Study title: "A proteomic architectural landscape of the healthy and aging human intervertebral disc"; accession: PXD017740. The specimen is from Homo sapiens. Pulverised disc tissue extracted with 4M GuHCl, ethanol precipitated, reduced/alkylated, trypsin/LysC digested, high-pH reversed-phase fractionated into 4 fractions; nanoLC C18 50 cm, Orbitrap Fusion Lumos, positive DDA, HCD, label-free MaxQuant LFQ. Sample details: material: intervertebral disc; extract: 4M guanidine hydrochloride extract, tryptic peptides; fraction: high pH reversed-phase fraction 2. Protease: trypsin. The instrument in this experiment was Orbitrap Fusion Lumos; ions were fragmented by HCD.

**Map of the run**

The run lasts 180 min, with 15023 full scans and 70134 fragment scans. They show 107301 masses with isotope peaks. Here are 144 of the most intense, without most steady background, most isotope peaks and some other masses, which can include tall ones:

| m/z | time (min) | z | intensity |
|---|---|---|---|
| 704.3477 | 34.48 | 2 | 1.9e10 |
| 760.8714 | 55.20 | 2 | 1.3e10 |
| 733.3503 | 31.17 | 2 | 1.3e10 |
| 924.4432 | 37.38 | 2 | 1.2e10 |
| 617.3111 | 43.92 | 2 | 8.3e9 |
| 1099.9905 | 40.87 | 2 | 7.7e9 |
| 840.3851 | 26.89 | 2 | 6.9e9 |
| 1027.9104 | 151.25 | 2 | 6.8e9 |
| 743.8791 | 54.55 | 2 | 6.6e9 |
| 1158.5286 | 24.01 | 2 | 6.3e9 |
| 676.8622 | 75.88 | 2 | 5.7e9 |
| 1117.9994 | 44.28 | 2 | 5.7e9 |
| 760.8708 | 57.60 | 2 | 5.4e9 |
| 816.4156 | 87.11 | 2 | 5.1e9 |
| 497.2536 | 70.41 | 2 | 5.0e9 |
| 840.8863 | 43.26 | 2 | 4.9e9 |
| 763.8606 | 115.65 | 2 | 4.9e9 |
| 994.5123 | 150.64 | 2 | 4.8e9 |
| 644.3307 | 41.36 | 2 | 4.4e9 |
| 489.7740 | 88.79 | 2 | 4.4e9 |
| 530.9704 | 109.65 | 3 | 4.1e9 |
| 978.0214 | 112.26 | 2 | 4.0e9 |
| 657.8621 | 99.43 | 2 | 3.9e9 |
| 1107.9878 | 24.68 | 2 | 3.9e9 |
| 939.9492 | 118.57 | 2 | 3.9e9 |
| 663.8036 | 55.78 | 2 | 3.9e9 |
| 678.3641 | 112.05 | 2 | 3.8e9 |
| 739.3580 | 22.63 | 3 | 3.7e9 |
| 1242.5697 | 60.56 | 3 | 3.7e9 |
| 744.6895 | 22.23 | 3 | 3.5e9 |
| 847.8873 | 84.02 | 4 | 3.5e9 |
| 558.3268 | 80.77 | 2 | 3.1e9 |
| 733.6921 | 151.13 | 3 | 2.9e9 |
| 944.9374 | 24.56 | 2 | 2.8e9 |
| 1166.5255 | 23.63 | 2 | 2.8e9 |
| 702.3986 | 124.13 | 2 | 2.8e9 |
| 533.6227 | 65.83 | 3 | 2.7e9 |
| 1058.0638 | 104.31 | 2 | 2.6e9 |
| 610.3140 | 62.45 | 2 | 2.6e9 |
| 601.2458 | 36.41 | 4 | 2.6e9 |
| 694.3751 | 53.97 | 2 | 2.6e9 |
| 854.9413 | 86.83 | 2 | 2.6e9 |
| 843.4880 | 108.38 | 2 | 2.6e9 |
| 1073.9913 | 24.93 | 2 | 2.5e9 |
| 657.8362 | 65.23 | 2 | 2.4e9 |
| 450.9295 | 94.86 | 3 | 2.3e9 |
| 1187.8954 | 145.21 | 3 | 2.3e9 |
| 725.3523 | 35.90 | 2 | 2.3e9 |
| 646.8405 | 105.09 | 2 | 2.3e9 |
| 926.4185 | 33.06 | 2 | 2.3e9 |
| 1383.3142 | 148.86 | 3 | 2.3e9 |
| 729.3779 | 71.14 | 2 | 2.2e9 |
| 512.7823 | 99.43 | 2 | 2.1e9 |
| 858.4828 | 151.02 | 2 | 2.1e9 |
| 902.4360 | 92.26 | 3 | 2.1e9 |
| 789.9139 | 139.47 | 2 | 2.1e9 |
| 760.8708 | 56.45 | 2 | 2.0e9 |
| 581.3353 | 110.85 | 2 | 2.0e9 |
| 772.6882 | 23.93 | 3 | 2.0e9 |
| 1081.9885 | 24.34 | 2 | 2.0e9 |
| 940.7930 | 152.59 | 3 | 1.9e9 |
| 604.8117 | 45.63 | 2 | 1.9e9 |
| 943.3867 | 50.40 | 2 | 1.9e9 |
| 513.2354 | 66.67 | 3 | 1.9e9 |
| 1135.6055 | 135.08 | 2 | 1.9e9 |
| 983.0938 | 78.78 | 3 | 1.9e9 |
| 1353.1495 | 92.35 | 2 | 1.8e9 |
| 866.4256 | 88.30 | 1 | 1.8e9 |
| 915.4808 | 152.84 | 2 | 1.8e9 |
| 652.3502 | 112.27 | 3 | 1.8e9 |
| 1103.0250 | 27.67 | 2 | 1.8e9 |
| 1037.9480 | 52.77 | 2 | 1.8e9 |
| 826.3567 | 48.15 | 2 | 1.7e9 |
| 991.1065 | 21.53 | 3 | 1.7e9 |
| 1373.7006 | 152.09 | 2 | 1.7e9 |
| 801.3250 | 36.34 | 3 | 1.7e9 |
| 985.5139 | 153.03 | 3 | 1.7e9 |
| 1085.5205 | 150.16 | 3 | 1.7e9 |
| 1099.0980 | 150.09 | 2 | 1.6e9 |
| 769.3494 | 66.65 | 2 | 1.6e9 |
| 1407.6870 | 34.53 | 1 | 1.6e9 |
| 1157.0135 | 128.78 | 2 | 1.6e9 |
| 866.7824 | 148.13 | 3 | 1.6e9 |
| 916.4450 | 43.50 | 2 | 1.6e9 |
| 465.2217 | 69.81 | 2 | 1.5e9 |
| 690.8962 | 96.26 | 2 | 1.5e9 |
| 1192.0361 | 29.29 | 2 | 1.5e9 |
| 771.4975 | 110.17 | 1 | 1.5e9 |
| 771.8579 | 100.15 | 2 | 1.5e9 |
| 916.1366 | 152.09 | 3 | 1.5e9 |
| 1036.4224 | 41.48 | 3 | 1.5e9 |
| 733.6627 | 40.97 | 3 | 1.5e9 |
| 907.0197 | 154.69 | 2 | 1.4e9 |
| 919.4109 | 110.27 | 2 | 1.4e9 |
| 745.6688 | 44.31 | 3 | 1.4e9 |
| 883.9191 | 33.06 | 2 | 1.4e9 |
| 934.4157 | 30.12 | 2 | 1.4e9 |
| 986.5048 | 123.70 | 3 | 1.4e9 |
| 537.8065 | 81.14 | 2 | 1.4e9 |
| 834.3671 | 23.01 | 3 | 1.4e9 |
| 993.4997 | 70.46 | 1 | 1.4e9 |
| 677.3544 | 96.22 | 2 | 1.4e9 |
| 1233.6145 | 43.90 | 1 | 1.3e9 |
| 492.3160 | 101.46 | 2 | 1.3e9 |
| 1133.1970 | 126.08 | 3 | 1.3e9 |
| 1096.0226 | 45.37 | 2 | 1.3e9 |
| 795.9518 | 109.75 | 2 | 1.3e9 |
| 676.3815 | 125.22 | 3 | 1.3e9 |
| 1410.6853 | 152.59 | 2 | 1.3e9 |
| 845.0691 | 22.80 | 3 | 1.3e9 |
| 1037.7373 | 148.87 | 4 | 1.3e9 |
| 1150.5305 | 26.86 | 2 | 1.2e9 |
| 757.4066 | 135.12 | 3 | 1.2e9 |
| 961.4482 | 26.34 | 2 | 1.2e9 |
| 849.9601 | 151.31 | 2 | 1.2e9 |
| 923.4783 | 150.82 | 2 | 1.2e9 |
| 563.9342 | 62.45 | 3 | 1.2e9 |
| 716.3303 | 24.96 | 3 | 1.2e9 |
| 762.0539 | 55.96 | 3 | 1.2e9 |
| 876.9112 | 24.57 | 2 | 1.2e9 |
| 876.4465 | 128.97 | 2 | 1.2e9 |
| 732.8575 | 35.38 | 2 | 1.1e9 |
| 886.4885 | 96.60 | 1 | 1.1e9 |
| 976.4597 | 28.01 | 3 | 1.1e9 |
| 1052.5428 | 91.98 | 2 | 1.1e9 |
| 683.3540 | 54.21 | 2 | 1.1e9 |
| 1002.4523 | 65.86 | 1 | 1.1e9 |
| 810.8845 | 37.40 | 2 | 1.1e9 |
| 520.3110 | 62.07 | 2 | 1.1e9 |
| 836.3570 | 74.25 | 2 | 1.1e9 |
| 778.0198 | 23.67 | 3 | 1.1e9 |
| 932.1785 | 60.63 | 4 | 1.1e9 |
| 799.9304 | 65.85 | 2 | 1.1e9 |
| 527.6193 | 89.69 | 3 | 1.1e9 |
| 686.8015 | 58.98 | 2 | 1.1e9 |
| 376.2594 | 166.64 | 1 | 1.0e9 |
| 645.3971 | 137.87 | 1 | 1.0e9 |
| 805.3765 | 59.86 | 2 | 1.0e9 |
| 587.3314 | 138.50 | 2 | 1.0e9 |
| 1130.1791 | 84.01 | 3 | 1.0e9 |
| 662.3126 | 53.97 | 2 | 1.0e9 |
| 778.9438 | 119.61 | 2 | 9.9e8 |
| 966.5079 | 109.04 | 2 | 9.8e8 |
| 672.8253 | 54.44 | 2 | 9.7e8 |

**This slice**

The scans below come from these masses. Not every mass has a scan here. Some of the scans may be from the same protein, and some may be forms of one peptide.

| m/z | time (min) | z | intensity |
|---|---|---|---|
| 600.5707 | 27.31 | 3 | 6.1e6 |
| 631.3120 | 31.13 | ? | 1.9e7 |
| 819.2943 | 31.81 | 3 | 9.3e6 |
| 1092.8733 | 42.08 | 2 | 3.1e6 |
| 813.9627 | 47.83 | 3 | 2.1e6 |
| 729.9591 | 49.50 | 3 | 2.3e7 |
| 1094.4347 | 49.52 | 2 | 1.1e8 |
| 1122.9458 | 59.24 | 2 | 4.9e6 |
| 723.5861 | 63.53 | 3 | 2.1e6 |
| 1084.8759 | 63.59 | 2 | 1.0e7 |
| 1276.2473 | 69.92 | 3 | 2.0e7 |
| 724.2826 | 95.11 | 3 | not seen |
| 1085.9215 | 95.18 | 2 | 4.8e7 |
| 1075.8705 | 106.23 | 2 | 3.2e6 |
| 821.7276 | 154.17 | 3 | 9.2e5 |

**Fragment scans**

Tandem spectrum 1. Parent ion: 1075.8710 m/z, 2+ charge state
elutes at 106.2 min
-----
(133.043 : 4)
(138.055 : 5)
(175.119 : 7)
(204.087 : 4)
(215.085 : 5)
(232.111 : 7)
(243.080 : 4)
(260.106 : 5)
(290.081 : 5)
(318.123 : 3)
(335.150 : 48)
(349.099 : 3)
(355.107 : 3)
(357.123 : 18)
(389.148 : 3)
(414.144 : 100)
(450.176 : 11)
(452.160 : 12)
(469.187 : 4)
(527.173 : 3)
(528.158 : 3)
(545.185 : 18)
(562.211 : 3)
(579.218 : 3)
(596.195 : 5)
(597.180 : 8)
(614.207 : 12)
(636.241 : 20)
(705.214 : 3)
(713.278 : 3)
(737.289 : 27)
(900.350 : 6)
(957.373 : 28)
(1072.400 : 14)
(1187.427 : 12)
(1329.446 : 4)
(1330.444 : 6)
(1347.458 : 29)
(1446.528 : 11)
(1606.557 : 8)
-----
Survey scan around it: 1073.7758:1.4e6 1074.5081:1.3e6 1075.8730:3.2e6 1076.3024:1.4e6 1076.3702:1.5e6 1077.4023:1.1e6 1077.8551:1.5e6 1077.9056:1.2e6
Potential peptides:
1. C(+57.02)VN(-17.03)GMC(+57.02)VC(+57.02)DDGYTGEDC(+57.02)R (moderate, 75%)
2. something unlisted (very low, 25%)
From: Tenascin (TNC, P24821), if the peptide is right
Assignments:
| m/z | ion |
|---|---|
| 414.14 | b4 |
| 335.15 | y2 |
| 1347.46 | y11 |
| 957.37 | y8 |
| 737.29 | y6 |
| 636.24 | y5 |
| 357.12 | b3 |
| 545.19 | b5 |
| 1072.40 | y9 |
| 1187.43 | y10 |
| 450.18 | y3 |
| 1446.53 | y12 |
| 1606.56 | y13 |
| 232.11 | a2 |
| 175.12 | y1 |
| 900.35 | y7 |
| 1330.44 | y11-H2O isotope |
| 260.11 | b2 |
| 133.04 | a1 |
| 1329.45 | y11-H2O |
| 528.16 | b5-NH3 |
| 705.21 | b6 |
| 318.12 | y2-NH3 |
| 579.22 | y4 |
| 527.17 | b5-H2O |
| 349.10 | int GMC(+57.02) |

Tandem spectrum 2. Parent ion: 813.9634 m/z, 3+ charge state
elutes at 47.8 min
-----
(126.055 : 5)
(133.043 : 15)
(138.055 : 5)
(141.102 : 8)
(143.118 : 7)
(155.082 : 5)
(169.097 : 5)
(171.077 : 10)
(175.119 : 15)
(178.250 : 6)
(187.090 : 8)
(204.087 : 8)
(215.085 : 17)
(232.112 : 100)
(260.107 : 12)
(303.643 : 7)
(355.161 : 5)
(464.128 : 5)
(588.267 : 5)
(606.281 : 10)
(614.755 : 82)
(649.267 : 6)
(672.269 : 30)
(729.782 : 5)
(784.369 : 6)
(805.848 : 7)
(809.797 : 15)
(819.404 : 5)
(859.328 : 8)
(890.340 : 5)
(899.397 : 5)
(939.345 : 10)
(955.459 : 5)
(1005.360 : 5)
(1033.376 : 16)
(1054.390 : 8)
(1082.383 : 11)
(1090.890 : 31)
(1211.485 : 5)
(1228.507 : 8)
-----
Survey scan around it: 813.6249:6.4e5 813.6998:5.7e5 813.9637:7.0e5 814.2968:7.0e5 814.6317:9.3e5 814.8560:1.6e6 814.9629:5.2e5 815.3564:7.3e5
Potential peptides:
1. C(+57.02)VN(+0.98)GMC(+57.02)VC(+57.02)DDGYTGEDC(+57.02)RDR (very high, 98%)
From: Tenascin (TNC, P24821)
Assignments:
| m/z | ion |
|---|---|
| 232.11 | a2 |
| 614.76 | y10++ |
| 1090.89 | y18++ |
| 672.27 | y11++ |
| 1033.38 | y17++ |
| 809.80 | y13++ |
| 175.12 | y1 |
| 133.04 | a1 |
| 260.11 | b2 |
| 1082.38 | y18-NH3++ |
| 606.28 | y4 |
| 939.35 | y15++ |
| 1228.51 | y10 |
| 859.33 | y14++ |
| 303.64 | y4++ |
| 464.13 | int N(+0.98)GMC(+57.02) |
| 588.27 | y4-H2O |
| 890.34 | y7-NH3 |
| 1211.49 | y10-NH3 |
| 729.78 | y12++ |

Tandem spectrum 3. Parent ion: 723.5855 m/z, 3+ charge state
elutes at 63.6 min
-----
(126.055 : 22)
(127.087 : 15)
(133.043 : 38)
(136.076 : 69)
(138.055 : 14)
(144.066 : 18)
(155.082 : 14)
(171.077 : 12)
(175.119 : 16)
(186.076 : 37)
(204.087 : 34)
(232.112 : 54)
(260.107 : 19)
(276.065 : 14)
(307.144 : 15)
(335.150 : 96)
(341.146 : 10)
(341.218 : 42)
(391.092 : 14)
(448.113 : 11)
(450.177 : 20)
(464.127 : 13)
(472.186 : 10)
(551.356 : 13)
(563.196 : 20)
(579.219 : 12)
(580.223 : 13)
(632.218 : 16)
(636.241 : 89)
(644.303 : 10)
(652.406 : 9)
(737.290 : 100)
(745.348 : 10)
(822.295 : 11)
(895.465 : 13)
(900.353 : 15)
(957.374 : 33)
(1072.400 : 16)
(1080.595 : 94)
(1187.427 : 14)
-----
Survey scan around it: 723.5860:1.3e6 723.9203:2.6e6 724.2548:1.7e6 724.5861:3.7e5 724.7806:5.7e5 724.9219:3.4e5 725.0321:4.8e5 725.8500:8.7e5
Against scan 2, the neutral mass is about 271.13 Da lighter. Shared peaks include scan 2's b2 and y1. Shifted by that mass: scan 2's y4 to 335.15 (y2 here), y10 to 957.37 (y8 here).
Potential peptides:
1. C(+57.02)VN(+0.98)GMC(+57.02)VC(+57.02)DDGYTGEDC(+57.02)R (high, 95%)
From: Tenascin (TNC, P24821)
Assignments:
| m/z | ion |
|---|---|
| 737.29 | y6 |
| 335.15 | y2 |
| 636.24 | y5 |
| 136.08 | imm(Y) |
| 232.11 | a2 |
| 133.04 | a1 |
| 957.37 | y8 |
| 450.18 | y3 |
| 563.20 | b5 |
| 260.11 | b2 |
| 175.12 | y1 |
| 1072.40 | y9 |
| 900.35 | y7 |
| 391.09 | int C(+57.02)DD |
| 1187.43 | y10 |
| 276.07 | int C(+57.02)D |
| 464.13 | int N(+0.98)GMC(+57.02) |
| 579.22 | y4 |
| 822.30 | b7 |
| 448.11 | int C(+57.02)DDG |

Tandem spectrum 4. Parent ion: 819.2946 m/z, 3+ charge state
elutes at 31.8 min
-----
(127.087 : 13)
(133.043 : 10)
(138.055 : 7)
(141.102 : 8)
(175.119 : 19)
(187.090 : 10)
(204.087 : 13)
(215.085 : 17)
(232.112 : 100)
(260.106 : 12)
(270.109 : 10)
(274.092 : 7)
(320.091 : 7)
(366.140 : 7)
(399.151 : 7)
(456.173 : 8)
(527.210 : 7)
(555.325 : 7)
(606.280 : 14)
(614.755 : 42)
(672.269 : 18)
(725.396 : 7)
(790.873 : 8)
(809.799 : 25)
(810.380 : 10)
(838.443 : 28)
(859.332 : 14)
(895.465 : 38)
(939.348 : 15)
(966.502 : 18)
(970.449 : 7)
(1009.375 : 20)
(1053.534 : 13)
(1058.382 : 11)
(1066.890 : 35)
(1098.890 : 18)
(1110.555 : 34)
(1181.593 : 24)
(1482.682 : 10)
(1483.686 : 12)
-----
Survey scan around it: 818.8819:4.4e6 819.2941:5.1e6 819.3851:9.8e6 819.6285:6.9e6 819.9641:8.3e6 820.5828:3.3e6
Compared with scan 2, this peptide measures about 15.99 Da heavier. Recurring here: scan 2's b2, y1, y4, y10++, y11++, y13++, y14++ and y15++. Shifted by that mass, divided by the ion's charge: that scan's y18++ to 1098.89.
Potential peptides:
1. C(+57.02)VN(+0.98)GM(+15.99)C(+57.02)VC(+57.02)DDGYTGEDC(+57.02)RDR (high, 90%)
From: Tenascin (TNC, P24821)
Assignments:
| m/z | ion |
|---|---|
| 232.11 | a2 |
| 614.76 | y10++ |
| 1066.89 | y18-CH4SO++ |
| 809.80 | y13++ |
| 175.12 | y1 |
| 672.27 | y11++ |
| 1098.89 | y18++ |
| 939.35 | y15++ |
| 606.28 | y4 |
| 859.33 | y14++ |
| 260.11 | b2 |
| 133.04 | a1 |
| 320.09 | int N(+0.98)GM(+15.99) |

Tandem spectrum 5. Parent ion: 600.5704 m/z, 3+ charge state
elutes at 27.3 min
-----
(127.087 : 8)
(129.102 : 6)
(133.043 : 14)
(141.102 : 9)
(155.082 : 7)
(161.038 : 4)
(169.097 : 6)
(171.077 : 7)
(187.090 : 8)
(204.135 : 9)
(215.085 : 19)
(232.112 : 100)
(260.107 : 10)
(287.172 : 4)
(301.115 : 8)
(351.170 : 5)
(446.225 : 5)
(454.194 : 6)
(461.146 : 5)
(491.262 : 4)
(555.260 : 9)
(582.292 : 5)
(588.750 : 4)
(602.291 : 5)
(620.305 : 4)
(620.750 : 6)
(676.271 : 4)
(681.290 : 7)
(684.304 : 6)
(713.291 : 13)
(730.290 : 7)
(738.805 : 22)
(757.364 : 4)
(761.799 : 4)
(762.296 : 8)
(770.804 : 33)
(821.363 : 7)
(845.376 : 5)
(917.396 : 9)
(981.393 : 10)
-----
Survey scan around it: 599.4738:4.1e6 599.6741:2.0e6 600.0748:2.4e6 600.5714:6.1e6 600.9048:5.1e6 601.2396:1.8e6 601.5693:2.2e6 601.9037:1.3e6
Potential peptides:
1. C(+57.02)VN(+0.98)GQC(+57.02)VC(+57.02)HEGFM(+15.99)GK (very high, 98%)
From: Tenascin (TNC, P24821)
Assignments:
| m/z | ion |
|---|---|
| 232.11 | a2 |
| 770.80 | y13++ |
| 738.81 | y13-CH4SO++ |
| 133.04 | a1 |
| 713.29 | y12++ |
| 981.39 | y8 |
| 260.11 | b2 |
| 555.26 | y5 |
| 204.14 | y2 |
| 917.40 | y8-CH4SO |
| 762.30 | y13-NH3++ |
| 301.12 | int N(+0.98)GQ |
| 681.29 | y12-CH4SO++ |
| 821.36 | y7 |
| 129.10 | y1-H2O |
| 684.30 | y6 |
| 620.75 | y10++ |
| 351.17 | y3 |
| 461.15 | int N(+0.98)GQC(+57.02) |
| 761.80 | y13-H2O++ |
| 757.36 | y7-CH4SO |
| 620.31 | y6-CH4SO |
| 287.17 | y3-CH4SO |
| 676.27 | y11-NH3++ |
| 491.26 | y5-CH4SO |
| 588.75 | y10-CH4SO++ |

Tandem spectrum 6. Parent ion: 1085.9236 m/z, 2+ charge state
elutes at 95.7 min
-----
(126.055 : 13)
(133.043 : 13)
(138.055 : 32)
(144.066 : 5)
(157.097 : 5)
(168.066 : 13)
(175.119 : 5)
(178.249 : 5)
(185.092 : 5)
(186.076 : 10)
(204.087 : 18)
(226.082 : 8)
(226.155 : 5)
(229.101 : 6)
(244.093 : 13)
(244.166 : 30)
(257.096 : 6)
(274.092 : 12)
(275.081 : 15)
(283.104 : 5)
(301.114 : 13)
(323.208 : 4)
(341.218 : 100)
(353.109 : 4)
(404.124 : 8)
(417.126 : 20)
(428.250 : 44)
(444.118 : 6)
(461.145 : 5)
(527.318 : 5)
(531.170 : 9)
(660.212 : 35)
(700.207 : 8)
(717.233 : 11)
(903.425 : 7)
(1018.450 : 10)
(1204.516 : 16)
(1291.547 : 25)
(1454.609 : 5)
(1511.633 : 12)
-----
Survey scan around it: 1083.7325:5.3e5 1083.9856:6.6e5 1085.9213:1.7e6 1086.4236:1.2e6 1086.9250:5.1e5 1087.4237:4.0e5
Potential peptides:
1. C(+39.99)IC(+57.02)NEGYSGEDC(+57.02)SEVSPPK (moderate, 75%)
2. something unlisted (very low, 25%)
From: Tenascin (TNC, P24821), if the peptide is right
Assignments:
| m/z | ion |
|---|---|
| 341.22 | y3 |
| 428.25 | y4 |
| 660.21 | b5 |
| 244.17 | y2 |
| 1291.55 | y12 |
| 417.13 | b3 |
| 1204.52 | y11 |
| 275.08 | int C(+57.02)N |
| 133.04 | imm(C(cam)) |
| 244.09 | int NE |
| 301.11 | int NEG |
| 1511.63 | y14 |
| 717.23 | b6 |
| 1018.45 | y9 |
| 531.17 | b4 |
| 226.08 | int NE-H2O |
| 404.12 | int C(+57.02)NE |
| 700.21 | b6-NH3 |
| 903.43 | y8 |
| 229.10 | a2 |
| 257.10 | b2 |
| 527.32 | y5 |
| 1454.61 | y13 |
| 461.15 | int C(+57.02)NEG |
| 283.10 | int NEG-H2O |
| 226.16 | y2-H2O |
| 185.09 | int SP |
| 157.10 | int SP-CO |
| 323.21 | y3-H2O |

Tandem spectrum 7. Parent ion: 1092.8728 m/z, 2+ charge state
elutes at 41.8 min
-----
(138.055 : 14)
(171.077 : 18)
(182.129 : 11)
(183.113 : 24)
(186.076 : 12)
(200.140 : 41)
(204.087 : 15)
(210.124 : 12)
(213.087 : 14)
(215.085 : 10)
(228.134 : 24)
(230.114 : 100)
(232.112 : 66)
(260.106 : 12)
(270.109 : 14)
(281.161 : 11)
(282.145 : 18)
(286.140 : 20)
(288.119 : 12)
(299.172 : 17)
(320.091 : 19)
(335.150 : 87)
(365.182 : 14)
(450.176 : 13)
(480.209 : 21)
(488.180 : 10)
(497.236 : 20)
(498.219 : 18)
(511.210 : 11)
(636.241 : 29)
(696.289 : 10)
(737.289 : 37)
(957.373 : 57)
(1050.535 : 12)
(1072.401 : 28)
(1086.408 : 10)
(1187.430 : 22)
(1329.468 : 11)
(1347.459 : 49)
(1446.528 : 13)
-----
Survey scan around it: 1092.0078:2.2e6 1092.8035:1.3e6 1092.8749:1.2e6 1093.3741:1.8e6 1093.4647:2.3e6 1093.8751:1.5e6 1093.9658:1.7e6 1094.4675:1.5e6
Relative to scan 3, this peptide measures about 16.00 Da heavier. Recurring here: scan 3's b2, y2, y3, y5, y6, y8, y9 and y10.
Potential peptides:
1. C(+57.02)VN(+0.98)GM(+15.99)C(+57.02)VC(+57.02)DDGYTGEDC(+57.02)R (very high, 98%)
From: Tenascin (TNC, P24821)
Assignments:
| m/z | ion |
|---|---|
| 335.15 | y2 |
| 232.11 | a2 |
| 957.37 | y8 |
| 1347.46 | y11 |
| 737.29 | y6 |
| 636.24 | y5 |
| 1072.40 | y9 |
| 1187.43 | y10 |
| 320.09 | int N(+0.98)GM(+15.99) |
| 270.11 | int TGE-H2O |
| 450.18 | y3 |
| 1446.53 | y12 |
| 260.11 | b2 |
| 288.12 | int TGE |

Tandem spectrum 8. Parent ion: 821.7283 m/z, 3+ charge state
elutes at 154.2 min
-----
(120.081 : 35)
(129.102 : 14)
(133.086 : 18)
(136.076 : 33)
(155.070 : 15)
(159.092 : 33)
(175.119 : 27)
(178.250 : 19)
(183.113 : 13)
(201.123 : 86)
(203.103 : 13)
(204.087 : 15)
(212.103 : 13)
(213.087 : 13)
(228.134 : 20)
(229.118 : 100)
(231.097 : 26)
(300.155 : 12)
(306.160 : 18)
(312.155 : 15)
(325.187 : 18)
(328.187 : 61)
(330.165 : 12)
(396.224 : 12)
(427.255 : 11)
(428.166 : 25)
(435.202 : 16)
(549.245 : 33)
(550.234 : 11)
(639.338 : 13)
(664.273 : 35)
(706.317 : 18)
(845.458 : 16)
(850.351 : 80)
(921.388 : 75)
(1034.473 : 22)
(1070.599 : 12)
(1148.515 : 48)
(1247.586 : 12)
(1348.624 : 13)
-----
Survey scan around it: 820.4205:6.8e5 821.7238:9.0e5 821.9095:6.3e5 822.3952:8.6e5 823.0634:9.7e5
Potential peptides:
1. DLVVTEVTEETVNLAWDNEMR (very high, 99%)
From: Tenascin (TNC, P24821)
Assignments:
| m/z | ion |
|---|---|
| 229.12 | b2 |
| 201.12 | a2 |
| 850.35 | y6 |
| 921.39 | y7 |
| 328.19 | b3 |
| 1148.52 | y9 |
| 664.27 | y5 |
| 159.09 | imm(W) |
| 549.25 | y4 |
| 175.12 | y1 |
| 231.10 | int TE |
| 1034.47 | y8 |
| 228.13 | int NL |
| 306.16 | y2 |
| 435.20 | y3 |
| 312.16 | int VTE-H2O |
| 639.34 | b6-H2O |
| 213.09 | int TE-H2O |
| 1348.62 | y11 |
| 203.10 | int TE-CO |
| 330.17 | int VTE |
| 1247.59 | y10 |
| 427.26 | b4 |

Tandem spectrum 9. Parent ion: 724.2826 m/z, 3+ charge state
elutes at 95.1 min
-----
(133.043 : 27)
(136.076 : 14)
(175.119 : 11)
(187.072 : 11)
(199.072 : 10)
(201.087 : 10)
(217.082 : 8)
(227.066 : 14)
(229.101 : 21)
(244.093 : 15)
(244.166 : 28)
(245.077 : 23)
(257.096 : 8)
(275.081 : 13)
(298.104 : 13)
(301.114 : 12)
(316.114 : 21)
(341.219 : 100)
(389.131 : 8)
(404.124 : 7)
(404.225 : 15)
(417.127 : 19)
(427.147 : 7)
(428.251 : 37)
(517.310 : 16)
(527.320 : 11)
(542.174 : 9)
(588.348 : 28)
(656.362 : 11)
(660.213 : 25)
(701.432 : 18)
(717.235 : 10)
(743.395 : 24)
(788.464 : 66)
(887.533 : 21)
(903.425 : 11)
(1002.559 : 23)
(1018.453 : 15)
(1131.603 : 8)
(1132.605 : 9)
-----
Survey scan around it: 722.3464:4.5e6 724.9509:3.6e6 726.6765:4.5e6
Potential peptides: no reliable match

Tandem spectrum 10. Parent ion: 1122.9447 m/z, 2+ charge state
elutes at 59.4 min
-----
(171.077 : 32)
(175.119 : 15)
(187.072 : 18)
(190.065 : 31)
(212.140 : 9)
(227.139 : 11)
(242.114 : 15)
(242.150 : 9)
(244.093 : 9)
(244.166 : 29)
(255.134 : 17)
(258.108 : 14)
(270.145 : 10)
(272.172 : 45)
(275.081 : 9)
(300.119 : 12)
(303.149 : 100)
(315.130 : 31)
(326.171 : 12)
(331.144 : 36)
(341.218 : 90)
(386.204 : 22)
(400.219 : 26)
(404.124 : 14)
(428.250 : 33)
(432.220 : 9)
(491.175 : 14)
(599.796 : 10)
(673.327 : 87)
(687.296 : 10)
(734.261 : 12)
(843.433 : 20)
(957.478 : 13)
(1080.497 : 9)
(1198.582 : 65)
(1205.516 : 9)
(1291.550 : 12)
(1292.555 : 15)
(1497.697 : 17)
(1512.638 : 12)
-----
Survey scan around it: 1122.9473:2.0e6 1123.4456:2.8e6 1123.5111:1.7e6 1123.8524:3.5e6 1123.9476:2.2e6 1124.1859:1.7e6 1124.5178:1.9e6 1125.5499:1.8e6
Potential peptides:
1. (+57.02)-C(+57.02)IC(+57.02)NEGYSGEDC(+57.02)SEVSPPK (low, 40%)
2. something unlisted (low, 60%)
From: Tenascin (TNC, P24821), if the peptide is right
Assignments:
| m/z | ion |
|---|---|
| 303.15 | a2 |
| 341.22 | y3 |
| 331.14 | b2 |
| 428.25 | y4 |
| 190.07 | a1 |
| 244.17 | y2 |
| 1292.56 | y12 isotope |
| 404.12 | int C(+57.02)NE |
| 491.18 | b3 |
| 734.26 | b5 |
| 1291.55 | y12 |
| 227.14 | y2-NH3 |

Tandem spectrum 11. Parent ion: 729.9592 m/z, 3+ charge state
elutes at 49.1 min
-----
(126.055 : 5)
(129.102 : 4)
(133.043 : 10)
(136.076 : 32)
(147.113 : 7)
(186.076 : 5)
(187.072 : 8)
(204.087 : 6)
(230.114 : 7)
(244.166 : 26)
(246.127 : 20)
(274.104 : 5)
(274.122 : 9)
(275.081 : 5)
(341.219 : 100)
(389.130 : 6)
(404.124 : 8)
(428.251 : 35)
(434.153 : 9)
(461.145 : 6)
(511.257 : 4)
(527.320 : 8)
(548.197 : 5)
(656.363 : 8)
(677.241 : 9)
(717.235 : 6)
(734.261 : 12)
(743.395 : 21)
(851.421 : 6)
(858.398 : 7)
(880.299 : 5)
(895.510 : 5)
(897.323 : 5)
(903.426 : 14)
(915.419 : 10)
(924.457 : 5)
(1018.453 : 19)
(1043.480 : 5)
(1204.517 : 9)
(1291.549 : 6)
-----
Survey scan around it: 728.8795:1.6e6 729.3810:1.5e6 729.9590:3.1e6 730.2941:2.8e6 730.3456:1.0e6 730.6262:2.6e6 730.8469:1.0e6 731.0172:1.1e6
Potential peptides:
1. C(+57.02)IC(+57.02)NEGYSGEDC(+57.02)SEVSPPK (very high, 99%)
From: Tenascin (TNC, P24821)
Assignments:
| m/z | ion |
|---|---|
| 341.22 | y3 |
| 428.25 | y4 |
| 136.08 | imm(Y) |
| 244.17 | y2 |
| 743.40 | y7 |
| 246.13 | a2 |
| 1018.45 | y9 |
| 903.43 | y8 |
| 734.26 | b6 |
| 133.04 | a1 |
| 434.15 | b3 |
| 274.12 | b2 |
| 677.24 | b5 |
| 1204.52 | y11 |
| 527.32 | y5 |
| 187.07 | int EG |
| 404.12 | int C(+57.02)NE |
| 656.36 | y6 |
| 147.11 | y1 |
| 461.15 | int C(+57.02)NEG |
| 1291.55 | y12 |
| 717.24 | b6-NH3 |
| 389.13 | int SGED |
| 880.30 | b7-NH3 |
| 274.10 | int SGE |
| 897.32 | b7 |
| 275.08 | int C(+57.02)N |
| 548.20 | b4 |
| 129.10 | y1-H2O |

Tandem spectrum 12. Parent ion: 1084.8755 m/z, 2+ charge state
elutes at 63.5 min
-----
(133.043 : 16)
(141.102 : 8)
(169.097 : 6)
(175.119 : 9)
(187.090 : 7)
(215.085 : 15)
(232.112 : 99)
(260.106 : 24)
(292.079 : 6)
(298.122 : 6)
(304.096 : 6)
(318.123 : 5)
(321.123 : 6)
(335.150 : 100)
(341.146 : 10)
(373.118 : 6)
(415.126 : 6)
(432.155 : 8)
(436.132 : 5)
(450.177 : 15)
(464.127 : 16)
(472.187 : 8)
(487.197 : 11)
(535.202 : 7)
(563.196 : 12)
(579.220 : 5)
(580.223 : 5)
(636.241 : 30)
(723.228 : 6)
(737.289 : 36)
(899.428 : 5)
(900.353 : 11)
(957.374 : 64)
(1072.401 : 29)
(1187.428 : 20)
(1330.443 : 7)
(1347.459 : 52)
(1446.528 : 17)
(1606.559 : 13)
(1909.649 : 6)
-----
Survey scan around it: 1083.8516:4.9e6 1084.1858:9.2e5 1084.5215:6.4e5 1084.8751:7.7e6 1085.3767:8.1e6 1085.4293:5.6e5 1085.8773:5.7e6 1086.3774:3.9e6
Same neutral mass as scan 3, at another charge and at about the same time. Recurring here: that scan's y3, y4, y5, y6, y7, y8, y9 and y10.
Potential peptides:
1. C(+57.02)VN(+0.98)GMC(+57.02)VC(+57.02)DDGYTGEDC(+57.02)R (high, 95%)
From: Tenascin (TNC, P24821)
Assignments:
| m/z | ion |
|---|---|
| 335.15 | y2 |
| 232.11 | a2 |
| 957.37 | y8 |
| 1347.46 | y11 |
| 737.29 | y6 |
| 636.24 | y5 |
| 1072.40 | y9 |
| 260.11 | b2 |
| 1187.43 | y10 |
| 1446.53 | y12 |
| 133.04 | a1 |
| 464.13 | int N(+0.98)GMC(+57.02) |
| 450.18 | y3 |
| 1606.56 | y13 |
| 563.20 | b5 |
| 900.35 | y7 |
| 175.12 | y1 |
| 432.16 | b4 |
| 1330.44 | y11-NH3 |
| 535.20 | a5 |
| 415.13 | b4-NH3 |
| 1909.65 | y16 |
| 304.10 | int N(+0.98)GM |
| 292.08 | int MC(+57.02) |
| 723.23 | b6 |
| 318.12 | y2-NH3 |
| 579.22 | y4 |

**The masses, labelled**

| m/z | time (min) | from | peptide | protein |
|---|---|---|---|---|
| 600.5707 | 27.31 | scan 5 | C(+57.02)VN(+0.98)GQC(+57.02)VC(+57.02)HEGFM(+15.99)GK | TNC |
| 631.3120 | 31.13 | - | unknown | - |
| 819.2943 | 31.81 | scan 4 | C(+57.02)VN(+0.98)GM(+15.99)C(+57.02)VC(+57.02)DDGYTGEDC(+57.02)RDR | TNC |
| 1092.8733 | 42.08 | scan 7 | C(+57.02)VN(+0.98)GM(+15.99)C(+57.02)VC(+57.02)DDGYTGEDC(+57.02)R | TNC |
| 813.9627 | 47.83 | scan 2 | C(+57.02)VN(+0.98)GMC(+57.02)VC(+57.02)DDGYTGEDC(+57.02)RDR | TNC |
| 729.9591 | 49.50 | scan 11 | C(+57.02)IC(+57.02)NEGYSGEDC(+57.02)SEVSPPK | TNC |
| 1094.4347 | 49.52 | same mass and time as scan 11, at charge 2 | C(+57.02)IC(+57.02)NEGYSGEDC(+57.02)SEVSPPK | TNC |
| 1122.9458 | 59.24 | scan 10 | (+57.02)-C(+57.02)IC(+57.02)NEGYSGEDC(+57.02)SEVSPPK (only a guess) | TNC, if the peptide is right |
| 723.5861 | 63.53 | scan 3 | C(+57.02)VN(+0.98)GMC(+57.02)VC(+57.02)DDGYTGEDC(+57.02)R | TNC |
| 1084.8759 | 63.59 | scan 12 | C(+57.02)VN(+0.98)GMC(+57.02)VC(+57.02)DDGYTGEDC(+57.02)R | TNC |
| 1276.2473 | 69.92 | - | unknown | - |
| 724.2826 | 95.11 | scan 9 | unknown | - |
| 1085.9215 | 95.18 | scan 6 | C(+39.99)IC(+57.02)NEGYSGEDC(+57.02)SEVSPPK (uncertain) | TNC, if the peptide is right |
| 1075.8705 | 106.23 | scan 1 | C(+57.02)VN(-17.03)GMC(+57.02)VC(+57.02)DDGYTGEDC(+57.02)R (uncertain) | TNC, if the peptide is right |
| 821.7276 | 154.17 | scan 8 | DLVVTEVTEETVNLAWDNEMR | TNC |

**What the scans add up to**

- Scans 2, 3, 4, 5, 7, 8, 11 and 12: 5 peptides of Tenascin (TNC, P24821). These scans cover residues 480-499, 542-556 and 609-648 of its 2201 residues. Scans 1, 6 and 10 may belong here too.